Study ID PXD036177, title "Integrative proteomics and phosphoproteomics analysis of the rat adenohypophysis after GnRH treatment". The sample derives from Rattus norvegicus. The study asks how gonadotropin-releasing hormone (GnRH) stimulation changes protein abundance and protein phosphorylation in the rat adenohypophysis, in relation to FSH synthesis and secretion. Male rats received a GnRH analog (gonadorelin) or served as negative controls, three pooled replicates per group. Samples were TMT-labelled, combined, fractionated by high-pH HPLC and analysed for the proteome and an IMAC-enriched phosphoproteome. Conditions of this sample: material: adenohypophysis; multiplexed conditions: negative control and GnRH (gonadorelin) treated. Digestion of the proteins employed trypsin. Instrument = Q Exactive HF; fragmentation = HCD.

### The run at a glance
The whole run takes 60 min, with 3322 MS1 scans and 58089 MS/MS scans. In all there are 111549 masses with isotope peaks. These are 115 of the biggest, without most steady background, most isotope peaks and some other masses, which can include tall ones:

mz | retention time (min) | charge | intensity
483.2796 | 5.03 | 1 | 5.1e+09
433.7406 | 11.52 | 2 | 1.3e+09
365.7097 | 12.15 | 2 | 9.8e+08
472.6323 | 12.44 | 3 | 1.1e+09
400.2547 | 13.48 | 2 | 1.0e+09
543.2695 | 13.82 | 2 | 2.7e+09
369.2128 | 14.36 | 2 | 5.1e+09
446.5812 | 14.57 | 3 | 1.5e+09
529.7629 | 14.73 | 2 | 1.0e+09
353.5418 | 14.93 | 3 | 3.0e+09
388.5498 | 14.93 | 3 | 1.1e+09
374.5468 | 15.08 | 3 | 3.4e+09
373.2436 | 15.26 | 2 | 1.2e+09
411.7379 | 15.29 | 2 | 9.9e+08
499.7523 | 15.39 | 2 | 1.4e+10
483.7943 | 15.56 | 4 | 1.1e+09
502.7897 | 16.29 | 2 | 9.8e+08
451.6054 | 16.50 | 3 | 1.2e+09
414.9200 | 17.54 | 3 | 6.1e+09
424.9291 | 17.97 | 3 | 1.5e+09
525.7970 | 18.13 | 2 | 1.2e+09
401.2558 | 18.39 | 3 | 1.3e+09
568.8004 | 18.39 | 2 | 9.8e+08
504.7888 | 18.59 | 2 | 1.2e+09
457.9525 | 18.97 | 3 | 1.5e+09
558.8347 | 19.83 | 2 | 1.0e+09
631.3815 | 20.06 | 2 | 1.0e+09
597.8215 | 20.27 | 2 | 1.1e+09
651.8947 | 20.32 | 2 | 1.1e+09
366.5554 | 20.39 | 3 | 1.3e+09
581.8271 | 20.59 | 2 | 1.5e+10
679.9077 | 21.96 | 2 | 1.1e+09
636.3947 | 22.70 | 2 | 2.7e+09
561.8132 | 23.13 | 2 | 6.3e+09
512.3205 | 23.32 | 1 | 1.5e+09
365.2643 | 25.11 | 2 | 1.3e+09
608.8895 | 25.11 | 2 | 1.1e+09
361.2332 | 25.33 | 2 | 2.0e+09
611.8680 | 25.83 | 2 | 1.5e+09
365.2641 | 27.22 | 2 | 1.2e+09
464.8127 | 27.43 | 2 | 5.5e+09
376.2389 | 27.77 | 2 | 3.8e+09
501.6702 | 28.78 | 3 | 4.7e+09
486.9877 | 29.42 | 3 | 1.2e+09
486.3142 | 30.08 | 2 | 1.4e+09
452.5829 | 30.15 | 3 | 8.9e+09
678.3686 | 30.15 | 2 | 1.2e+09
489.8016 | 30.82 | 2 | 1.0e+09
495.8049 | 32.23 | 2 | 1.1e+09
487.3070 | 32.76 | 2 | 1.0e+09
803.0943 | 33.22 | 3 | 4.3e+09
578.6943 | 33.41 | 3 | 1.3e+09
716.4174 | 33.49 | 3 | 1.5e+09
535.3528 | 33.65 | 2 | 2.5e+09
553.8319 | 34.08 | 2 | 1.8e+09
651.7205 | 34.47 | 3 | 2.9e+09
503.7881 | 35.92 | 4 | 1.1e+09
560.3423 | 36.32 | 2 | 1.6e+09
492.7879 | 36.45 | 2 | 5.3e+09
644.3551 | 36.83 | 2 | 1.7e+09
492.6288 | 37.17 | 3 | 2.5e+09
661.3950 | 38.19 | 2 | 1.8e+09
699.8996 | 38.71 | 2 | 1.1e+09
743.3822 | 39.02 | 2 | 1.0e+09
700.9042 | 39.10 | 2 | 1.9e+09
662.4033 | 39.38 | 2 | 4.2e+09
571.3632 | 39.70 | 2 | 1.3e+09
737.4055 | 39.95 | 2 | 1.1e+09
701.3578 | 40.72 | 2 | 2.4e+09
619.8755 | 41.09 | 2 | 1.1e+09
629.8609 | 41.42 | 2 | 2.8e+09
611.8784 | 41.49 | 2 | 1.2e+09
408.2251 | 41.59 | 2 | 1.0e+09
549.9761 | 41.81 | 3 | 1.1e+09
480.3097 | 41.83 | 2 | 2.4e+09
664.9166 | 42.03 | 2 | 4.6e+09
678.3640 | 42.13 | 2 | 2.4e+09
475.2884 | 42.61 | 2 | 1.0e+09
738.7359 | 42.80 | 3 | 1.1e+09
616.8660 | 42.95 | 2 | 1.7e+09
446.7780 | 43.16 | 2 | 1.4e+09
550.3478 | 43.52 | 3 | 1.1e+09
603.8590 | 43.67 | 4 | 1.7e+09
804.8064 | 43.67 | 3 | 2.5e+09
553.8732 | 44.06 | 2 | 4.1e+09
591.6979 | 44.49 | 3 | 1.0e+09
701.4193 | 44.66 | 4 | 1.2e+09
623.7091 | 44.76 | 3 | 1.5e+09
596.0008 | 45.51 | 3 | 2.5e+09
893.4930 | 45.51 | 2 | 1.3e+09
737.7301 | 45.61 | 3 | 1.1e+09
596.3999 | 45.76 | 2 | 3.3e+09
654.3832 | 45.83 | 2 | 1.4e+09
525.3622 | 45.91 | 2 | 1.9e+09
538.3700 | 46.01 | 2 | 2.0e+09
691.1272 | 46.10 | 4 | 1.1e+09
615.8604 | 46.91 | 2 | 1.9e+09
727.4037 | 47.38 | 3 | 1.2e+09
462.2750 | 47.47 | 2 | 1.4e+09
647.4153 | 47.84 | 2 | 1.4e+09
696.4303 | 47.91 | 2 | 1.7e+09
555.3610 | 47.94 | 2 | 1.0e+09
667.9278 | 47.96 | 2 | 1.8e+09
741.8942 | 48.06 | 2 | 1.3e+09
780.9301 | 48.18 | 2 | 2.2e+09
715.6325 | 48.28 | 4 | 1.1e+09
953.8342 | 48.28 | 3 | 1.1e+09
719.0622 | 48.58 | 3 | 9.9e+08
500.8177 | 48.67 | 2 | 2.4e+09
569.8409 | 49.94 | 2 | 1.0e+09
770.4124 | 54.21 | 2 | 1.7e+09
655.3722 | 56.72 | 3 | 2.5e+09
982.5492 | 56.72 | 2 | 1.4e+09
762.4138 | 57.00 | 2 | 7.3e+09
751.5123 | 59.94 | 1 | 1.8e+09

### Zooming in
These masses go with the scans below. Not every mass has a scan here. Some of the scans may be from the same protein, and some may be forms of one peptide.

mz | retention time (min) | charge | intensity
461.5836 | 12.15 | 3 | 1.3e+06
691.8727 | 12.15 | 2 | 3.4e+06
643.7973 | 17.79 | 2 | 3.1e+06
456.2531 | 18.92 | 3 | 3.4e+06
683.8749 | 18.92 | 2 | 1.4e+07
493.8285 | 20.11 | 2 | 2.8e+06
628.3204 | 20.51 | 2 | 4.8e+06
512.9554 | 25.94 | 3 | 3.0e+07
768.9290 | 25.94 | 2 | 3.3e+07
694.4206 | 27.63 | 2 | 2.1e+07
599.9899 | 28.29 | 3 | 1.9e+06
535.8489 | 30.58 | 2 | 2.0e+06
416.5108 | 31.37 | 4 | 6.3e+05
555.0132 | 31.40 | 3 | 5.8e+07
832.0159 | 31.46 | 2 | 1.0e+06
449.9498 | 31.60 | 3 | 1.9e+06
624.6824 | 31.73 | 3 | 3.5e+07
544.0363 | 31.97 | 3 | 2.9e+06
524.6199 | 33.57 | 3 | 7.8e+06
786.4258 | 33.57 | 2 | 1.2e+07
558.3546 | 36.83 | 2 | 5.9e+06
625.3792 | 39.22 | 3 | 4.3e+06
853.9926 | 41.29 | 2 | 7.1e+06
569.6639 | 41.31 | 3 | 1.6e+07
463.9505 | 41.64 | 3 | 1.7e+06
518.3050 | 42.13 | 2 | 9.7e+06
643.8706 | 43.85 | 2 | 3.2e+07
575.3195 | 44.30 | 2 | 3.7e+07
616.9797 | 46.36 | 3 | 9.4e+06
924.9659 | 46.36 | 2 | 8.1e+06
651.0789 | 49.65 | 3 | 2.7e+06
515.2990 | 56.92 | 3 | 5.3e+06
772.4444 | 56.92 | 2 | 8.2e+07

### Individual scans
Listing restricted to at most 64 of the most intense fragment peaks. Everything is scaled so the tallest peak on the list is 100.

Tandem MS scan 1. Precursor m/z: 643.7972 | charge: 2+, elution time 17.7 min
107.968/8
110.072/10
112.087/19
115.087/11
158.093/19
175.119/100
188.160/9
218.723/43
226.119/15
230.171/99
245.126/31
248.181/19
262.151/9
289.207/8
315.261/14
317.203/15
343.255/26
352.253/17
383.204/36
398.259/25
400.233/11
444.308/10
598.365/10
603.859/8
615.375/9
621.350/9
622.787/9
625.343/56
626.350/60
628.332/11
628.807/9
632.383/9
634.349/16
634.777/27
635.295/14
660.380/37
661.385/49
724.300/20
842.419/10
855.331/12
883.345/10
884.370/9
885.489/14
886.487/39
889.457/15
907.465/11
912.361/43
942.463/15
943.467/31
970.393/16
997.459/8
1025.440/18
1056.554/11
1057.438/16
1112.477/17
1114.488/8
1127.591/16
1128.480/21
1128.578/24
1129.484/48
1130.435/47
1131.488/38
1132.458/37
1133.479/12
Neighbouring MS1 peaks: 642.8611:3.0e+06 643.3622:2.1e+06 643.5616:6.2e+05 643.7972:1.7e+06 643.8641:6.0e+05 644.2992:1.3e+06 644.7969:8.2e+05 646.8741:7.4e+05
Fragment assignments: 175.119 -> y1; 262.151 -> y2; 970.393 -> y8; 317.203 -> b1; 724.300 -> b4; 855.331 -> b5; 912.361 -> b6; 1025.440 -> b7; 1112.477 -> b8; 158.093 -> y1-17; 245.126 -> y2-17; 289.207 -> a1; 884.370 -> a6; 112.087 -> R-17 immonium; 230.171 -> intact tag
Interpretation: (tmt)-SSC(cam)C(cam)MGLSR
Probability correct: 0.99
Probable co-eluting peptide: (tmt)-LTSEPQPQR [z=2] - 400.233 -> y3; 625.343 -> y5; 660.380 -> b4; 885.489 -> b6; 942.463 -> y8

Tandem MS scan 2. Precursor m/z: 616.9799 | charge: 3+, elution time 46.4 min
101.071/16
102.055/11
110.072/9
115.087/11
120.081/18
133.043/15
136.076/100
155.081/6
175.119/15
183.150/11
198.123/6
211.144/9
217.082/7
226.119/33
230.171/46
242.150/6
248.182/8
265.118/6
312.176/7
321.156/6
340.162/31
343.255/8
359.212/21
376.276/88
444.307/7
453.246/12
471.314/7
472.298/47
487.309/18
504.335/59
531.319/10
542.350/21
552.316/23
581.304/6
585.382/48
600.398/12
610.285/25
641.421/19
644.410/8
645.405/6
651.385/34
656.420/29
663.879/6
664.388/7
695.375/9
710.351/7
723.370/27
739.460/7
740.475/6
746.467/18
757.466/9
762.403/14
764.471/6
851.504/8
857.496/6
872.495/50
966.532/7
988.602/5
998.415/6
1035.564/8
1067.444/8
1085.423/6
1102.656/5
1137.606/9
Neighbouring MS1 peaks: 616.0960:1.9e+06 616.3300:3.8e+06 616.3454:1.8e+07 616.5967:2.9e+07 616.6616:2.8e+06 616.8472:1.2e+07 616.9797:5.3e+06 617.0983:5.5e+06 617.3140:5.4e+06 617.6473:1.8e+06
Fragment assignments: 175.119 -> y1; 552.316 -> y4; 651.385 -> y5; 764.471 -> y6; 851.504 -> y7; 966.532 -> y8; 610.285 -> b3; 723.370 -> b4; 998.415 -> b6; 321.156 -> y2-17; 746.467 -> y6-18; 1067.444 -> b7-18; 695.375 -> a4; 133.043 -> C(cam) immonium; 136.076 -> Y immonium; 230.171 -> intact tag
Interpretation: (tmt)-YC(cam)GLC(cam)DSIVTIYR
Probability correct: 0.99

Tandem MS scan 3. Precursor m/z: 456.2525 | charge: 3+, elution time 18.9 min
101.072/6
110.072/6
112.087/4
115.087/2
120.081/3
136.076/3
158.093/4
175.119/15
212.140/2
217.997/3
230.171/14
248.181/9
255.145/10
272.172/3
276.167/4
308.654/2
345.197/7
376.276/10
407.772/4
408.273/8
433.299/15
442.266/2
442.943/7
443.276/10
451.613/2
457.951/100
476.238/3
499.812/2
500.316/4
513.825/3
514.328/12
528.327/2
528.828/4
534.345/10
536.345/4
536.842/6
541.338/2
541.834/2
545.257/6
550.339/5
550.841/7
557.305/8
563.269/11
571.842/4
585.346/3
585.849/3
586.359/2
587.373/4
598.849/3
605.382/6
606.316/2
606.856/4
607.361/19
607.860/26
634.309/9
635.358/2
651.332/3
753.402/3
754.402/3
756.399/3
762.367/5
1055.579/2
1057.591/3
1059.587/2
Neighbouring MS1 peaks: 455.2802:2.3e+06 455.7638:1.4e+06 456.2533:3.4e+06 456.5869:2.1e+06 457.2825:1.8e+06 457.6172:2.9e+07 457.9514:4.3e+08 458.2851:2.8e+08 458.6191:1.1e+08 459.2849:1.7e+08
Fragment assignments: 376.276 -> y1; 433.299 -> y2; 534.345 -> y3; 605.382 -> y4; 345.197 -> b1; 476.238 -> b2; 563.269 -> b3; 634.309 -> b4; 762.367 -> b5; 587.373 -> y4-18; 545.257 -> b3-18; 606.316 -> a4; 101.072 -> Q immonium; 230.171 -> intact tag
Interpretation: (tmt)-DMSAQATGK(tmt)
Probability correct: 0.99

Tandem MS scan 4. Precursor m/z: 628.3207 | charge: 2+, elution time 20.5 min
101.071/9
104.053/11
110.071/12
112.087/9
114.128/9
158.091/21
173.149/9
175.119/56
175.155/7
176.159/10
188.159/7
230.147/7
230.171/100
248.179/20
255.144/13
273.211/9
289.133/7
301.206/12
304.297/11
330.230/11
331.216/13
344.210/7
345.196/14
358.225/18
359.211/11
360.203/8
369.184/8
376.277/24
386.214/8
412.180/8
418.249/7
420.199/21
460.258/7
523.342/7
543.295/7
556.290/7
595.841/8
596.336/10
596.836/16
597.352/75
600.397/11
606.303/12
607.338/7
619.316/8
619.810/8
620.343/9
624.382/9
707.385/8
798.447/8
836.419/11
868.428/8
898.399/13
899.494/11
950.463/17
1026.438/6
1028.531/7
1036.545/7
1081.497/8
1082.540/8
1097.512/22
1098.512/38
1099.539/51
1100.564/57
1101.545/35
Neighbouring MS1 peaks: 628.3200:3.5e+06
Fragment assignments: 175.119 -> y1; 420.199 -> y4; 898.399 -> y8; 358.225 -> b1; 707.385 -> b4; 836.419 -> b5; 950.463 -> b7; 1081.497 -> b8; 158.091 -> y1-17; 289.133 -> y2-17; 543.295 -> b3-17; 330.230 -> a1; 101.071 -> Q immonium; 104.053 -> M immonium; 112.087 -> R-17 immonium
Interpretation: (tmt)-QTTFEGGMR
Probability correct: 0.98

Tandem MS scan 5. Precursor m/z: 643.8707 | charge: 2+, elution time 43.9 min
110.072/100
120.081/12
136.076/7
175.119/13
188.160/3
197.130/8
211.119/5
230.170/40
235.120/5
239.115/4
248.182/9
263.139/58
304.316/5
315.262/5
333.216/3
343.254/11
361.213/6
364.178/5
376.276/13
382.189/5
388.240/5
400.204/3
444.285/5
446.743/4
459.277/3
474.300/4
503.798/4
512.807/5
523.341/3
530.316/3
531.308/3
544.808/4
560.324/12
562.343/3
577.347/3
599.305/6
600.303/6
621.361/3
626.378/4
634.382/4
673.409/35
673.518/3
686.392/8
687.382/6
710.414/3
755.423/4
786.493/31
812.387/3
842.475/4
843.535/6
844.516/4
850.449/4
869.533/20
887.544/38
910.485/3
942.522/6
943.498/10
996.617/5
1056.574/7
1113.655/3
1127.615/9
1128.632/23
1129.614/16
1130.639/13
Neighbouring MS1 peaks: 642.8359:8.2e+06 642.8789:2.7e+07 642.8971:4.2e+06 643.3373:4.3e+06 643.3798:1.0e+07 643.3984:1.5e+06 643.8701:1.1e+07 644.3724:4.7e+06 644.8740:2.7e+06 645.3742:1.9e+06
Fragment assignments: 263.139 -> y2; 388.240 -> b2; 459.277 -> b3; 560.324 -> b4; 673.409 -> b5; 786.493 -> b6; 887.544 -> b7; 512.807 -> b8(2+); 382.189 -> y3-18; 869.533 -> b7-18; 503.798 -> b8-18(2+); 211.119 -> int TH-28; 235.120 -> int HP; 239.115 -> int TH; 110.072 -> H immonium; 120.081 -> F immonium; 230.170 -> intact tag
Interpretation: (tmt)-SAATLITHPF
Probability correct: 0.99

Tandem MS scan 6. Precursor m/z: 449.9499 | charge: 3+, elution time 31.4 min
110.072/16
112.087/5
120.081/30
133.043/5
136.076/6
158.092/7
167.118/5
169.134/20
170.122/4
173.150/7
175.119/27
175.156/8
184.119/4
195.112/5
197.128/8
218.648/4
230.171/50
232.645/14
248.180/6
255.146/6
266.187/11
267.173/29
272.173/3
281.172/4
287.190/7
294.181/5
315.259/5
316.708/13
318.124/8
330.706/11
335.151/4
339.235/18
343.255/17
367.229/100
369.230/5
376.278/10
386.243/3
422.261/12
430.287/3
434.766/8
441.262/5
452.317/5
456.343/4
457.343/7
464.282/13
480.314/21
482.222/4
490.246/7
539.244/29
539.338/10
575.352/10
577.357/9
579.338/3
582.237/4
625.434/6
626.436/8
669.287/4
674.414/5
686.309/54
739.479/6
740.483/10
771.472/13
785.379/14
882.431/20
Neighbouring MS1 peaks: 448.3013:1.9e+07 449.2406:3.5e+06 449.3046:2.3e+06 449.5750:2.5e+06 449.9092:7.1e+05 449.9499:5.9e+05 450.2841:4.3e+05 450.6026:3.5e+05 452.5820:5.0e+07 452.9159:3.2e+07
Fragment assignments: 175.119 -> y1; 575.352 -> y5; 771.472 -> y7; 386.243 -> y7(2+); 434.766 -> y8(2+); 343.255 -> b1; 480.314 -> b2; 674.414 -> b4; 158.092 -> y1-17; 315.259 -> a1; 452.317 -> a2; 110.072 -> H immonium; 112.087 -> R-17 immonium; 230.171 -> intact tag
Interpretation: (tmt)-LHPPVTVISR
Probability correct: 0.99

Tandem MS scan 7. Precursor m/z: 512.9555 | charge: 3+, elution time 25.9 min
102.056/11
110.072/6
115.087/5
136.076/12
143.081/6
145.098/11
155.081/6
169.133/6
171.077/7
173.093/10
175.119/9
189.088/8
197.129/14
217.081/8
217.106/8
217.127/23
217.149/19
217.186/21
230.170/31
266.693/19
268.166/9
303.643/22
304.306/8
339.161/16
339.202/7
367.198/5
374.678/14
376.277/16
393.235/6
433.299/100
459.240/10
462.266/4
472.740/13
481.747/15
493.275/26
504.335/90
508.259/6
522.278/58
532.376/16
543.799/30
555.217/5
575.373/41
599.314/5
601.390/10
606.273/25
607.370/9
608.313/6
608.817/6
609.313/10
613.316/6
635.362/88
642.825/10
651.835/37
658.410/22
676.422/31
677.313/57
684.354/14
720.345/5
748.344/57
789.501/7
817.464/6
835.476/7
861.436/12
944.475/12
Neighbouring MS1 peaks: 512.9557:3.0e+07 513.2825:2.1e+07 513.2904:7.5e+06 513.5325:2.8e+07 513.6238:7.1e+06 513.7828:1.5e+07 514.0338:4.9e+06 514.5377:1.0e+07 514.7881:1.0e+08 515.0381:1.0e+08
Fragment assignments: 376.277 -> y1; 433.299 -> y2; 217.149 -> y2(2+); 504.335 -> y3; 575.373 -> y4; 676.422 -> y5; 789.501 -> y6; 459.240 -> b2; 606.273 -> b3; 677.313 -> b4; 748.344 -> b5; 861.436 -> b6; 658.410 -> y5-18; 613.316 -> b4-64; 684.354 -> b5-64; 944.475 -> b7-18; 115.087 -> int AA-28; 143.081 -> int AA; 145.098 -> int TA-28; 155.081 -> int TA-18; 173.093 -> int TA; 230.170 -> intact tag
Interpretation: (tmt)-NDM(ox)AALTAAGK(tmt)
Probability correct: 0.99

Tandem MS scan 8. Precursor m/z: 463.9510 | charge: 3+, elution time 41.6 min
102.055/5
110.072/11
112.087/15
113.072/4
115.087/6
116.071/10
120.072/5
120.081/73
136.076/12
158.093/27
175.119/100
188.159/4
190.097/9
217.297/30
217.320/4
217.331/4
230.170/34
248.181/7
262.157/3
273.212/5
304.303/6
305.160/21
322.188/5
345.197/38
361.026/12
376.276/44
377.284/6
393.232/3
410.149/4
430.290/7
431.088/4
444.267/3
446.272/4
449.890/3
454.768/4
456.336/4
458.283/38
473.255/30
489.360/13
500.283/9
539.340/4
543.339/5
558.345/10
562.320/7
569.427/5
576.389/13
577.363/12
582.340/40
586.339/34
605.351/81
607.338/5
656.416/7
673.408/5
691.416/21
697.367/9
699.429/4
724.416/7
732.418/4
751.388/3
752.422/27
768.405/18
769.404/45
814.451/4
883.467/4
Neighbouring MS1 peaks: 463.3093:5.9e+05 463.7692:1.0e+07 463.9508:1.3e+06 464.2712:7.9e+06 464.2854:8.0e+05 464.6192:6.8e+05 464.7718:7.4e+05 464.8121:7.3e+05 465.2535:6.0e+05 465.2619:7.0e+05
Fragment assignments: 376.276 -> y1; 489.360 -> y2; 576.389 -> y3; 691.416 -> y4; 345.197 -> b1; 473.255 -> b2; 586.339 -> b3; 699.429 -> b4; 814.451 -> b5; 673.408 -> y4-18; 883.467 -> b6-18; 558.345 -> a3; 230.170 -> intact tag
Interpretation: (tmt)-DQIIDSLK(tmt)
Probability correct: 0.99

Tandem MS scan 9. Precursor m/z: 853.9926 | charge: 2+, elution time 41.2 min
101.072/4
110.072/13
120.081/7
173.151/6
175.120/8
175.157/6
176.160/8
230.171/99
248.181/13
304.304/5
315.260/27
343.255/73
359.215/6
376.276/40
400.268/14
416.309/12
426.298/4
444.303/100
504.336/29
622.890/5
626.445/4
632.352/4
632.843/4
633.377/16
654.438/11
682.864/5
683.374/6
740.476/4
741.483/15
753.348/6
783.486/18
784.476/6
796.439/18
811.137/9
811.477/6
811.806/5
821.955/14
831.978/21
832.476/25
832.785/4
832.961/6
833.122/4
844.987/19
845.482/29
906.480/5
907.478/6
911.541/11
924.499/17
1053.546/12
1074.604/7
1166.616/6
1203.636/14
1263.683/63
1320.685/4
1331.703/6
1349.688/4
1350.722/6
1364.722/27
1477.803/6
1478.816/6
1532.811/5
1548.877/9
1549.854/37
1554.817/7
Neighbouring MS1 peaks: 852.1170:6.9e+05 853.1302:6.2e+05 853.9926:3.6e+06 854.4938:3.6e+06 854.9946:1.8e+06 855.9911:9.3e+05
Fragment assignments: 376.276 -> y1; 504.336 -> y2; 633.377 -> y3; 796.439 -> y4; 924.499 -> y5; 1053.546 -> y6; 1166.616 -> y7; 1263.683 -> y8; 632.352 -> y8(2+); 1364.722 -> y9; 682.864 -> y9(2+); 343.255 -> b1; 444.303 -> b2; 654.438 -> b4; 783.486 -> b5; 911.541 -> b6; 1074.604 -> b7; 1203.636 -> b8; 1331.703 -> b9; 906.480 -> y5-18; 907.478 -> y5-17; 426.298 -> b2-18; 315.260 -> a1; 416.309 -> a2; 626.445 -> a4; 844.987 -> prec-18(2+); 845.482 -> prec-17(2+); 101.072 -> Q immonium; 230.171 -> intact tag
Interpretation: (tmt)-LTPLEQYEQK(tmt)
Probability correct: 0.99

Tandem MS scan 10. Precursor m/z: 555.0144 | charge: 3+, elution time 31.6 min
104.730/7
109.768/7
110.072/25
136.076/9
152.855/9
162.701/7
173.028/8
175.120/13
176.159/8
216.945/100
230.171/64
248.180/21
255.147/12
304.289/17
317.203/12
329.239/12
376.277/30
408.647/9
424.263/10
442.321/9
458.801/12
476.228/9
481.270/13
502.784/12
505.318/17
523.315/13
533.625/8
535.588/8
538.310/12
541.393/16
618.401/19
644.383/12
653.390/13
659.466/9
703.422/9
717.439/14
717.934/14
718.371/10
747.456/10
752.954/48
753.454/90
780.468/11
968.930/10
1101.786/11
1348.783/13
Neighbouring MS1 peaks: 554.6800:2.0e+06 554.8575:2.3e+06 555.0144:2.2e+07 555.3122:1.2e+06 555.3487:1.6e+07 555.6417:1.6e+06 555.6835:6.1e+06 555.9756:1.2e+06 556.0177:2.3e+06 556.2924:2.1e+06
Fragment assignments: 376.277 -> y1; 505.318 -> y2; 618.401 -> y3; 747.456 -> y4; 317.203 -> b1; 458.801 -> b4(2+); 523.315 -> b5(2+); 644.383 -> b7(2+); 230.171 -> intact tag
Interpretation: (tmt)-SLK(tmt)EEIEK(tmt)
Probability correct: 0.98

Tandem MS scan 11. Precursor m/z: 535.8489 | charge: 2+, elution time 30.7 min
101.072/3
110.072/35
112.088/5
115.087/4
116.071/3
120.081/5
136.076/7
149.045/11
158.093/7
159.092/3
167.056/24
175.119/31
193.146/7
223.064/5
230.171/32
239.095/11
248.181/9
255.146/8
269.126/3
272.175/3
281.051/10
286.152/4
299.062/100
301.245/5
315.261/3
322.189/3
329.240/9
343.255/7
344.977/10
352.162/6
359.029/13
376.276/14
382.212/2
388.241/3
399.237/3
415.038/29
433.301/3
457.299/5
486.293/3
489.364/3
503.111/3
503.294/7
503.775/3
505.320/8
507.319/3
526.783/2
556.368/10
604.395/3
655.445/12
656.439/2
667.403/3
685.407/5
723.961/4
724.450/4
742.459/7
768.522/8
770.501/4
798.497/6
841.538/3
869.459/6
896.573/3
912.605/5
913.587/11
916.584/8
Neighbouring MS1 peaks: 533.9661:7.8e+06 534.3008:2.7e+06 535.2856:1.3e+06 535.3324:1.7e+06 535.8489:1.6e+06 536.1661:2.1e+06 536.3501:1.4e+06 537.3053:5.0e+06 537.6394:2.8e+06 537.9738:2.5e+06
Fragment assignments: 175.119 -> y1; 742.459 -> y6; 329.240 -> b1; 457.299 -> b2; 556.368 -> b3; 768.522 -> b5; 896.573 -> b6; 158.093 -> y1-17; 286.152 -> y2-17; 399.237 -> y3-17; 301.245 -> a1; 101.072 -> Q immonium; 112.088 -> R-17 immonium; 230.171 -> intact tag
Interpretation: (tmt)-VQVVLQR
Probability correct: 0.99

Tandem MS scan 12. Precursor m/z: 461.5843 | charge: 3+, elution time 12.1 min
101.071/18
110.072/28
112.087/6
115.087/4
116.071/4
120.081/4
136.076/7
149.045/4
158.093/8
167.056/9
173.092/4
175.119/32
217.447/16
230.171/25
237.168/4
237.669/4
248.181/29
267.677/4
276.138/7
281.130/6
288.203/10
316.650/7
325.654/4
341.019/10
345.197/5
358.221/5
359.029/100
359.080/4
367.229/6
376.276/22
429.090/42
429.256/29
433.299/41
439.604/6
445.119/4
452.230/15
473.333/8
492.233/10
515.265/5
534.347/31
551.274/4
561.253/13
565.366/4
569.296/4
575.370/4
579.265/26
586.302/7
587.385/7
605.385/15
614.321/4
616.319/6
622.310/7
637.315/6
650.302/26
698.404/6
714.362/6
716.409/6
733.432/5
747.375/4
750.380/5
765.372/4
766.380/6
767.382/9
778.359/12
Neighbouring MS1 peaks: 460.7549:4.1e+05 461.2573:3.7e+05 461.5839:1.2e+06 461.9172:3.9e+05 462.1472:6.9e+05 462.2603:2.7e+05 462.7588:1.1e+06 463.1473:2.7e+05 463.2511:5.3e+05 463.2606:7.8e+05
Compared with scan 3, this peptide measures about 16.00 Da heavier. The peaks in common include scan 3's b1, y1, y2, y3 and y4. Moved by the same mass: that scan's b2 to 492.233, b3 to 579.265, b4 to 650.302, b5 to 778.359.
Fragment assignments: 376.276 -> y1; 433.299 -> y2; 534.347 -> y3; 267.677 -> y3(2+); 605.385 -> y4; 733.432 -> y5; 367.229 -> y5(2+); 345.197 -> b1; 492.233 -> b2; 579.265 -> b3; 650.302 -> b4; 778.359 -> b5; 716.409 -> y5-17; 358.221 -> y5-18(2+); 515.265 -> b3-64; 561.253 -> b3-18; 586.302 -> b4-64; 714.362 -> b5-64; 551.274 -> a3; 622.310 -> a4; 101.071 -> Q immonium; 230.171 -> intact tag
Interpretation: (tmt)-DM(ox)SAQATGK(tmt)
Probability correct: 0.99

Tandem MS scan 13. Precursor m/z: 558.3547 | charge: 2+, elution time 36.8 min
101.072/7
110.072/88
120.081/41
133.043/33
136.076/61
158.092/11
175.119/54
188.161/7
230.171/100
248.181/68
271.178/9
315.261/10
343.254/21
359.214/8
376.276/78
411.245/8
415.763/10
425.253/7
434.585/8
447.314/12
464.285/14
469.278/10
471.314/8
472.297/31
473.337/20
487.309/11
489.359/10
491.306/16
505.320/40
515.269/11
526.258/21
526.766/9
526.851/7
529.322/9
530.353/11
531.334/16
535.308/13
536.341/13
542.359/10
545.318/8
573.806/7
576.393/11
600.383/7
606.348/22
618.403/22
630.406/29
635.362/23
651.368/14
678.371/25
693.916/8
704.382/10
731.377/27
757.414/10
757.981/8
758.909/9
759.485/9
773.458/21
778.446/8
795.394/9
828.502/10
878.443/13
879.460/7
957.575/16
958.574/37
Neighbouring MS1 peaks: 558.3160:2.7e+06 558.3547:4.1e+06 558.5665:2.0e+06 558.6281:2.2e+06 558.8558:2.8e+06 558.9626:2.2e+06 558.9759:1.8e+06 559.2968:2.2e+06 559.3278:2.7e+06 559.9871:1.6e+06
Fragment assignments: 175.119 -> y1; 773.458 -> y7; 343.254 -> b1; 531.334 -> b3; 630.406 -> b4; 828.502 -> b6; 158.092 -> y1-17; 271.178 -> y2-17; 469.278 -> y4-17; 315.261 -> a1; 230.171 -> intact tag
Interpretation: (tmt)-LTSVPTLR
Probability correct: 0.90

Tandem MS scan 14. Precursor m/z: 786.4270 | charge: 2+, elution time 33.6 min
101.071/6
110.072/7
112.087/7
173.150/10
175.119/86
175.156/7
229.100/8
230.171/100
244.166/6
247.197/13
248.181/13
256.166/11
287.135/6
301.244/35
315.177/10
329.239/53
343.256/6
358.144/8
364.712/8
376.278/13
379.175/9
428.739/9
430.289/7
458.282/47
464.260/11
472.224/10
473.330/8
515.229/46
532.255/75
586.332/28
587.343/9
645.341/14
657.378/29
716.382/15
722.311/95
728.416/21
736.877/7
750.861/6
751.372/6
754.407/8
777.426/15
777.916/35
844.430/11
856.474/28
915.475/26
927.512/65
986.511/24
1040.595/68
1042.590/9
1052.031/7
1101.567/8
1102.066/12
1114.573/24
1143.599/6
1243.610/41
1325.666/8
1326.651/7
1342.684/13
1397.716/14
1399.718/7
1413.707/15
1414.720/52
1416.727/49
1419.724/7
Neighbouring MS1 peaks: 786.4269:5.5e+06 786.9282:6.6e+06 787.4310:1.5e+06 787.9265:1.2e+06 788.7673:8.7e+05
Fragment assignments: 175.119 -> y1; 532.255 -> y4; 645.341 -> y5; 716.382 -> y6; 844.430 -> y7; 915.475 -> y8; 986.511 -> y9; 1114.573 -> y10; 1243.610 -> y11; 329.239 -> b1; 458.282 -> b2; 657.378 -> b4; 728.416 -> b5; 856.474 -> b6; 927.512 -> b7; 1040.595 -> b8; 287.135 -> y2-17; 515.229 -> y4-17; 301.244 -> a1; 430.289 -> a2; 777.426 -> prec-18(2+); 777.916 -> prec-17(2+); 229.100 -> int PM; 358.144 -> int PME; 101.071 -> Q immonium; 112.087 -> R-17 immonium; 230.171 -> intact tag
Interpretation: (tmt)-VEQAAQAIPMER
Probability correct: 0.99

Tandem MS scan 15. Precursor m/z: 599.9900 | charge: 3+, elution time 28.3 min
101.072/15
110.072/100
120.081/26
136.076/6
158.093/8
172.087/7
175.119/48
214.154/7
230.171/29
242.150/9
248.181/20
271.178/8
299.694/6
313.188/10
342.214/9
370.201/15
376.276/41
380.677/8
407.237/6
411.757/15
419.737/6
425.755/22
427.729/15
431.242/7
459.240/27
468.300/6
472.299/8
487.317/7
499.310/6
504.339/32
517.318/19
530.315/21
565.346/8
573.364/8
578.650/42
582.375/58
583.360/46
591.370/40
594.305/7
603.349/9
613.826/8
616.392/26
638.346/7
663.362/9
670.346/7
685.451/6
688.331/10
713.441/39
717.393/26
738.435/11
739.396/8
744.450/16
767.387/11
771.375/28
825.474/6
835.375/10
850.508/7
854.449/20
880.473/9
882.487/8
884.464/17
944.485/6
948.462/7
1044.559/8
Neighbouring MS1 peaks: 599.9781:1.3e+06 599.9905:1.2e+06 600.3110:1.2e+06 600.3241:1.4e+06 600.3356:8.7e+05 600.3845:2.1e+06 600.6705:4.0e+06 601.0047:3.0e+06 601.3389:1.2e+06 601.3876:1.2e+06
Fragment assignments: 175.119 -> y1; 431.242 -> y3; 835.375 -> y6; 948.462 -> y7; 472.299 -> b2; 713.441 -> b4; 850.508 -> b5; 425.755 -> b5(2+); 158.093 -> y1-17; 771.375 -> y6-64; 884.464 -> y7-64; 739.396 -> b10-18(2+); 685.451 -> a4; 101.072 -> Q immonium; 110.072 -> H immonium; 230.171 -> intact tag
Interpretation: (tmt)-LEQLHIM(ox)QEQQR
Probability correct: 0.99

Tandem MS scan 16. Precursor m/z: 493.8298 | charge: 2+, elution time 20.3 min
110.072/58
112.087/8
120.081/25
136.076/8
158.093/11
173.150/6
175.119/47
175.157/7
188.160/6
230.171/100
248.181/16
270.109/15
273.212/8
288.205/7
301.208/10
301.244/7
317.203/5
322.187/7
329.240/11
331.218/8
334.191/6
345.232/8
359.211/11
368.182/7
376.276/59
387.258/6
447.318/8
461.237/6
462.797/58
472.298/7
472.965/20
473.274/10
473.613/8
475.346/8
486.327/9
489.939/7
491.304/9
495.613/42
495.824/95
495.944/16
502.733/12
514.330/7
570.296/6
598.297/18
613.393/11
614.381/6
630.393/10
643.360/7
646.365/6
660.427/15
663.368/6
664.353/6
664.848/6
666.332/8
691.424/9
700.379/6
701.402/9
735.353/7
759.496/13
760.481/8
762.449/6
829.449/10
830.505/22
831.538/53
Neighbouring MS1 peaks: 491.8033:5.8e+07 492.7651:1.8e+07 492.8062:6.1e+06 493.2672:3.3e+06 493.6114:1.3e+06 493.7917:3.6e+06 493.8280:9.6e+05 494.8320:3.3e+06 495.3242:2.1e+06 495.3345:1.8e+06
Fragment assignments: no ion series assigned
Interpretation: no confident match

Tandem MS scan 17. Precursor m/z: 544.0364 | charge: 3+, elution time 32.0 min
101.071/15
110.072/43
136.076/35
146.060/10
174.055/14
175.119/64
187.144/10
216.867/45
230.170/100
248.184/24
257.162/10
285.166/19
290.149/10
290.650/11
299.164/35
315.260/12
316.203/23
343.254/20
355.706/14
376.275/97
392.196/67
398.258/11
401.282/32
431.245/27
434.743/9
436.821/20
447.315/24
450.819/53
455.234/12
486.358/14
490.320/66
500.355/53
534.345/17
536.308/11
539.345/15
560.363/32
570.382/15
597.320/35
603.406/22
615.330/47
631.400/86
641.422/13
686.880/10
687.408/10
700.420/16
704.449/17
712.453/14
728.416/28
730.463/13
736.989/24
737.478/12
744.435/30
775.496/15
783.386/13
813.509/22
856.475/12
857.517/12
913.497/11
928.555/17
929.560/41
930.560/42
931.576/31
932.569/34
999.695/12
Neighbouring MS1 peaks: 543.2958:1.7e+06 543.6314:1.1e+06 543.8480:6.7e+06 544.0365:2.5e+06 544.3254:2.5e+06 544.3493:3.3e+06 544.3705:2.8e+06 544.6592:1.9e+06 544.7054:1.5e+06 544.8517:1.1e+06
Fragment assignments: 376.275 -> y1; 447.315 -> y2; 534.345 -> y3; 631.400 -> y4; 316.203 -> y4(2+); 730.463 -> y5; 401.282 -> b3(2+); 450.819 -> b4(2+); 999.695 -> b5; 500.355 -> b5(2+); 712.453 -> y5-18; 230.170 -> intact tag
Interpretation: (tmt)-K(tmt)ITVVPSAK(tmt)
Probability correct: 0.95

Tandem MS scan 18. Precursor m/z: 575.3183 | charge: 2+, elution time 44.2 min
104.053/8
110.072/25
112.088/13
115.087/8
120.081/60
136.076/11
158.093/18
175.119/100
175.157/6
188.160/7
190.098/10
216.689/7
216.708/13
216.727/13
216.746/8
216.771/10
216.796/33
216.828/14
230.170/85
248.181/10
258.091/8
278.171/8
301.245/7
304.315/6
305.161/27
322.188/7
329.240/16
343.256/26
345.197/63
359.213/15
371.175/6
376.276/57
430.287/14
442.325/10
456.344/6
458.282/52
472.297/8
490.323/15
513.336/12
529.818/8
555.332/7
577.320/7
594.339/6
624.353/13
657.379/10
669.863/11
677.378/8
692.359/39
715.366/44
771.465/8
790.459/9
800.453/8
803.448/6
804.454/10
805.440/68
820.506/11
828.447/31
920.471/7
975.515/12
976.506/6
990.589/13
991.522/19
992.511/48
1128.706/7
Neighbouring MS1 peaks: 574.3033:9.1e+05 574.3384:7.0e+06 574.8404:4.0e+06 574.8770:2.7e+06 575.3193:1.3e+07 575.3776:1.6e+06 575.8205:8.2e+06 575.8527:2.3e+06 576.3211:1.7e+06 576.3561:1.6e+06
Fragment assignments: 175.119 -> y1; 322.188 -> y2; 692.359 -> y5; 805.440 -> y6; 345.197 -> b1; 458.282 -> b2; 555.332 -> b3; 715.366 -> b4; 828.447 -> b5; 975.515 -> b6; 158.093 -> y1-17; 305.161 -> y2-17; 430.287 -> a2; 800.453 -> a5; 258.091 -> int PC(cam); 371.175 -> int IPC(cam); 112.088 -> R-17 immonium; 120.081 -> F immonium; 230.170 -> intact tag
Interpretation: (tmt)-DIPC(cam)IFR
Probability correct: 0.98

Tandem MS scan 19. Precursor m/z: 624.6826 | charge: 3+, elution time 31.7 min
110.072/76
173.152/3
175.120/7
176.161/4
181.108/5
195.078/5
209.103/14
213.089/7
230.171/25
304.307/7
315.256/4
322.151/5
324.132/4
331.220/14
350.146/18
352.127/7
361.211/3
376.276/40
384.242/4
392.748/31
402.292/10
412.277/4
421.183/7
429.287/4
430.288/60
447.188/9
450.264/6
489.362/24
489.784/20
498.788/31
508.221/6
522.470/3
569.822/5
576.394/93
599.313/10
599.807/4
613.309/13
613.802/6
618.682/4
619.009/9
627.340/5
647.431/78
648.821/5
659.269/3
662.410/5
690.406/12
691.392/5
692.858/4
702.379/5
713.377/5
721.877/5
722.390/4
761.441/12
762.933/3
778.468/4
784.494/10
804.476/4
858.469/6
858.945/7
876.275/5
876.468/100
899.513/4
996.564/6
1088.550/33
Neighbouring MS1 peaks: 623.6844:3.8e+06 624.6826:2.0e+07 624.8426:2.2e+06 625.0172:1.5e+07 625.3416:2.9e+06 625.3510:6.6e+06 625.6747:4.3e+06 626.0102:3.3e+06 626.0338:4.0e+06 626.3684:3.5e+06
Fragment assignments: 376.276 -> y1; 489.362 -> y2; 576.394 -> y3; 647.431 -> y4; 784.494 -> y5; 392.748 -> y5(2+); 899.513 -> y6; 450.264 -> y6(2+); 996.564 -> y7; 498.788 -> y7(2+); 721.877 -> y11(2+); 331.220 -> b1; 430.288 -> b2; 690.406 -> b4; 761.441 -> b5; 876.468 -> b6; 1088.550 -> b8; 613.309 -> b9(2+); 648.821 -> b10(2+); 489.784 -> y7-18(2+); 412.277 -> b2-18; 402.292 -> a2; 662.410 -> a4; 618.682 -> prec-18(3+); 619.009 -> prec-17(3+); 181.108 -> int HA-28; 209.103 -> int HA; 213.089 -> int DP; 324.132 -> int DHA; 350.146 -> int PDH; 421.183 -> int PDHA; 447.188 -> int PYAD; 659.269 -> int PYADPD; 110.072 -> H immonium; 230.171 -> intact tag
Interpretation: (tmt)-TVPYADPDHASLK(tmt)
Probability correct: 0.99

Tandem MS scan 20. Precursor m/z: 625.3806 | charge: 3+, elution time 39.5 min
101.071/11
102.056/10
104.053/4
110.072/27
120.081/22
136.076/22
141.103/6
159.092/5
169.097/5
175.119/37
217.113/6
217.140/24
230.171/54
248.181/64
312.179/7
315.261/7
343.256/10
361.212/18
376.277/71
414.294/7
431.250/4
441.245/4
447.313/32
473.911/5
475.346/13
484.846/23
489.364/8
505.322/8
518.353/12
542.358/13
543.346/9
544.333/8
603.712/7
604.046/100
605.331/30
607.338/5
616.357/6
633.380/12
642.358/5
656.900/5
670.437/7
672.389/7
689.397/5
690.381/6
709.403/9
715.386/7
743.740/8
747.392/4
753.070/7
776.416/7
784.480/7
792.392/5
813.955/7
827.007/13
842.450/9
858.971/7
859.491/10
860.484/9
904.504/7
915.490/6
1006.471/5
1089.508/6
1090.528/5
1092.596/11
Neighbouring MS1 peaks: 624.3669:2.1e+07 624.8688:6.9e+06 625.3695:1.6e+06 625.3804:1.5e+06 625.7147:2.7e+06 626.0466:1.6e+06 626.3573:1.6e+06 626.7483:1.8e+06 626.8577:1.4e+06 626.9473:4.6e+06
Fragment assignments: 175.119 -> y1; 484.846 -> y6(2+); 542.358 -> y7(2+); 343.256 -> b1; 414.294 -> b2; 690.381 -> b4; 842.450 -> b6-64; 315.261 -> a1; 604.046 -> prec-64(3+); 102.056 -> E immonium; 104.053 -> M immonium; 230.171 -> intact tag
Interpretation: (tmt)-IAEM(ox)TDIK(tmt)PILR
Probability correct: 0.90

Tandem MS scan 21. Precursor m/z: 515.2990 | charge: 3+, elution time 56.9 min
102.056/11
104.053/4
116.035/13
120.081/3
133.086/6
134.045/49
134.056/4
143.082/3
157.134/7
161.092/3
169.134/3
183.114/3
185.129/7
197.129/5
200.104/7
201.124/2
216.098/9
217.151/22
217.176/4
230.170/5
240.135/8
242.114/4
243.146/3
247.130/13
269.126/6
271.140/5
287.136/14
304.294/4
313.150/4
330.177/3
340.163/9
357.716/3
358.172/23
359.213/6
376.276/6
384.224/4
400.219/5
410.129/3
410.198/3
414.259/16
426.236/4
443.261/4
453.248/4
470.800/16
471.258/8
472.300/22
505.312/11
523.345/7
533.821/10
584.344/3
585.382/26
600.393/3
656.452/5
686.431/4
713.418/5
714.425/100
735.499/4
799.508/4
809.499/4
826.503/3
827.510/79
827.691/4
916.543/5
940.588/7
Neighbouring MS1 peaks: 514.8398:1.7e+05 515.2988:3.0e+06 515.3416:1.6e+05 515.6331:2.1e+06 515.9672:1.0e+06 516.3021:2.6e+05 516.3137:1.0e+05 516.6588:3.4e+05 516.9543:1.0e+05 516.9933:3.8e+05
Fragment assignments: 134.045 -> y1; 247.130 -> y2; 359.213 -> b1; 472.300 -> b2; 585.382 -> b3; 714.425 -> b4; 827.510 -> b5; 940.588 -> b6; 116.035 -> y1-18; 809.499 -> b5-18; 686.431 -> a4; 143.082 -> int AA; 157.134 -> int AL-28; 183.114 -> int IS-18; 185.129 -> int AL; 200.104 -> int GAA; 201.124 -> int IS; 216.098 -> int SGA; 271.140 -> int GAAA; 287.136 -> int SGAA; 102.056 -> E immonium; 230.170 -> intact tag
Interpretation: (tmt)-ELIEIISGAAALD
Probability correct: 0.99

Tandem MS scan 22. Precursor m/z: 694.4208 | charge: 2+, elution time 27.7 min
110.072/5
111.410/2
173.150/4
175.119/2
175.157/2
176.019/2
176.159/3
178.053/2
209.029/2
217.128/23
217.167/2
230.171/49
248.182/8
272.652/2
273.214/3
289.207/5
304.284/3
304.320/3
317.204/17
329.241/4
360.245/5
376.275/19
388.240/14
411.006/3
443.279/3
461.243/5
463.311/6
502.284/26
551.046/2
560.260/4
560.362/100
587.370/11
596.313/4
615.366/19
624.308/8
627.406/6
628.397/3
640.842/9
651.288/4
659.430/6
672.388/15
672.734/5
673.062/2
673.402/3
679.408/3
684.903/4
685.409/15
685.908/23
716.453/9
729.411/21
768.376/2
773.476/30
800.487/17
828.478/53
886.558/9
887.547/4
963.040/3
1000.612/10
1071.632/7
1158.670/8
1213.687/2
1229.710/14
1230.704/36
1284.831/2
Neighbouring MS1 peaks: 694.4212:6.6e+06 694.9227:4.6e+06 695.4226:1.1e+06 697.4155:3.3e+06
Fragment assignments: 376.275 -> y1; 463.311 -> y2; 560.362 -> y3; 659.430 -> y4; 716.453 -> y5; 773.476 -> y6; 886.558 -> y7; 1000.612 -> y8; 1071.632 -> y9; 317.204 -> b1; 388.240 -> b2; 502.284 -> b3; 615.366 -> b4; 672.388 -> b5; 729.411 -> b6; 828.478 -> b7; 289.207 -> a1; 360.245 -> a2; 587.370 -> a4; 800.487 -> a7; 685.409 -> prec-18(2+); 685.908 -> prec-17(2+); 230.171 -> intact tag
Interpretation: (tmt)-SANLGGVPSK(tmt)
Probability correct: 0.99

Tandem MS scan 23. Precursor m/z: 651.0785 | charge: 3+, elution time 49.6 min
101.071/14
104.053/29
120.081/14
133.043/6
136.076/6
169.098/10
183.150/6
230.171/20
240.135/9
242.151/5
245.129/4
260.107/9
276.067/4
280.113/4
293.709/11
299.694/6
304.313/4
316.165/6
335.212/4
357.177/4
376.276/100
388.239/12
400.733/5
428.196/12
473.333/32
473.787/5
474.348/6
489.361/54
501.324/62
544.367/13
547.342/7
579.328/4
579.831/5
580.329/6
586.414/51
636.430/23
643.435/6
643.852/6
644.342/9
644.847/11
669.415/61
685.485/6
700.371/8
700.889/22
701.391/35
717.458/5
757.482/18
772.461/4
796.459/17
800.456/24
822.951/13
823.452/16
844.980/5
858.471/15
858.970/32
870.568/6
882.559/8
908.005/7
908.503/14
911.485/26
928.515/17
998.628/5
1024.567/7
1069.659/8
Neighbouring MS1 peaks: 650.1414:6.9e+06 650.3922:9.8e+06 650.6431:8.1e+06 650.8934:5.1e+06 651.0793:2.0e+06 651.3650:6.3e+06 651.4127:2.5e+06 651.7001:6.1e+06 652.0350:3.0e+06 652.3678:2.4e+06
Fragment assignments: 376.276 -> y1; 473.333 -> y2; 544.367 -> y3; 643.435 -> y4; 882.559 -> y7; 547.342 -> b3; 757.482 -> b5; 870.568 -> b6; 998.628 -> b7; 1069.659 -> b8; 240.135 -> int APA; 242.151 -> int AAV; 101.071 -> Q immonium; 120.081 -> F immonium; 230.171 -> intact tag
Interpretation: (tmt)-FIGPILQAPAAVAPK(tmt)
Probability correct: 0.99

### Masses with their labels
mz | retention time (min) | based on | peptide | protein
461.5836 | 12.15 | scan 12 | (tmt)-DM(ox)SAQATGK(tmt) | Aars1
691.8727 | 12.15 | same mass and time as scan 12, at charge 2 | (tmt)-DM(ox)SAQATGK(tmt) | Aars1
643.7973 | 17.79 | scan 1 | (tmt)-SSC(cam)C(cam)MGLSR | Myo18a
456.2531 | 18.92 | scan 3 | (tmt)-DMSAQATGK(tmt) | Aars1
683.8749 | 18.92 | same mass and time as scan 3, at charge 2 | (tmt)-DMSAQATGK(tmt) | Aars1
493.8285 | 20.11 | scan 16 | unassigned | -
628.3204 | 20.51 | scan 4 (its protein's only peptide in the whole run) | (tmt)-QTTFEGGMR | Galns (rests on one peptide)
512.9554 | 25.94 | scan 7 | (tmt)-NDM(ox)AALTAAGK(tmt) | Atp5f1c
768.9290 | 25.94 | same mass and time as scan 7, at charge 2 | (tmt)-NDM(ox)AALTAAGK(tmt) | Atp5f1c
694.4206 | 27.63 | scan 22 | (tmt)-SANLGGVPSK(tmt) | Selenot
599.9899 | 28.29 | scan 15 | (tmt)-LEQLHIM(ox)QEQQR | Scyl2
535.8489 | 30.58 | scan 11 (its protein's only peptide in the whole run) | (tmt)-VQVVLQR | Carmil2 (rests on one peptide)
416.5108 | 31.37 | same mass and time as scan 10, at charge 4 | (tmt)-SLK(tmt)EEIEK(tmt) | Cdc42bpa
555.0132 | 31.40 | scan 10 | (tmt)-SLK(tmt)EEIEK(tmt) | Cdc42bpa
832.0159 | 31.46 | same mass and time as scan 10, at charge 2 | (tmt)-SLK(tmt)EEIEK(tmt) | Cdc42bpa
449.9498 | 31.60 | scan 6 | (tmt)-LHPPVTVISR | Cyp4f17 (or a close relative)
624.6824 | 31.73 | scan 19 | (tmt)-TVPYADPDHASLK(tmt) | Pitrm1
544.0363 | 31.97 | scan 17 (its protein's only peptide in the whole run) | (tmt)-K(tmt)ITVVPSAK(tmt) | Gtpbp4 (rests on one peptide)
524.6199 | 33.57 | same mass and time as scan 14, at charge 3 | (tmt)-VEQAAQAIPMER | Aplp1
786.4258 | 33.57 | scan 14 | (tmt)-VEQAAQAIPMER | Aplp1
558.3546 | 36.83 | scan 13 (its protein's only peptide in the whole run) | (tmt)-LTSVPTLR | Bco1 (rests on one peptide)
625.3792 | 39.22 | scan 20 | (tmt)-IAEM(ox)TDIK(tmt)PILR | Pitrm1
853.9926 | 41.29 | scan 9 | (tmt)-LTPLEQYEQK(tmt) | Aplp1
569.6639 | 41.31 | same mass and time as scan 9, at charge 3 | (tmt)-LTPLEQYEQK(tmt) | Aplp1
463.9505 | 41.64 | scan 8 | (tmt)-DQIIDSLK(tmt) | Scyl2
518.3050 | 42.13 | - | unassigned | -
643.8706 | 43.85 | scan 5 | (tmt)-SAATLITHPF | Mtch2
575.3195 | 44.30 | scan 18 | (tmt)-DIPC(cam)IFR | Cdc42bpa (or a close relative)
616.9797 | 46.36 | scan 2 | (tmt)-YC(cam)GLC(cam)DSIVTIYR | Mtch2
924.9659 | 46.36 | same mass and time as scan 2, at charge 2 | (tmt)-YC(cam)GLC(cam)DSIVTIYR | Mtch2
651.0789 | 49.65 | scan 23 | (tmt)-FIGPILQAPAAVAPK(tmt) | Cyp4f17
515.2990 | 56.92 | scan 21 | (tmt)-ELIEIISGAAALD | Atp5f1c
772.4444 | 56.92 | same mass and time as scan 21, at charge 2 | (tmt)-ELIEIISGAAALD | Atp5f1c

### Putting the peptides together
- Scans 2 and 5: 2 peptides of Mitochondrial carrier 2 (Mtch2, A0A8I6AK45). These scans cover residues 250-259 and 277-289 of its 421 residues.
- Scans 6 and 23: 2 peptides of Cytochrome P450, family 4, subfamily f, polypeptide 39 (Cyp4f17, A0A8J8Y394). These scans cover residues 106-120 and 391-400 of its 543 residues. 1 of the peptides could also come from a close relative.
- Scans 7 and 21: 2 peptides of ATP synthase F(1) complex subunit gamma, mitochondrial (Atp5f1c, P35435). These scans cover residues 91-101 and 261-273 of its 273 residues.
- Scans 8 and 15: 2 peptides of SCY1-like protein 2 (Scyl2, A0A0G2JVC2). These scans cover residues 80-87 and 614-625 of its 934 residues.
- Scans 9 and 14: 2 peptides of Amyloid beta precursor like protein 1 (Aplp1, A6J9X4). These scans cover residues 107-118 and 544-553 of its 654 residues.
- Scans 10 and 18: 2 peptides of Serine/threonine-protein kinase MRCK alpha (Cdc42bpa, O54874). These scans cover residues 491-498 and 1158-1164 of its 1732 residues. 1 of the peptides could also come from a close relative.
- Scans 19 and 20: 2 peptides of Presequence protease, mitochondrial (Pitrm1, A0A0G2K6D5). These scans cover residues 751-762 and 870-882 of its 1035 residues.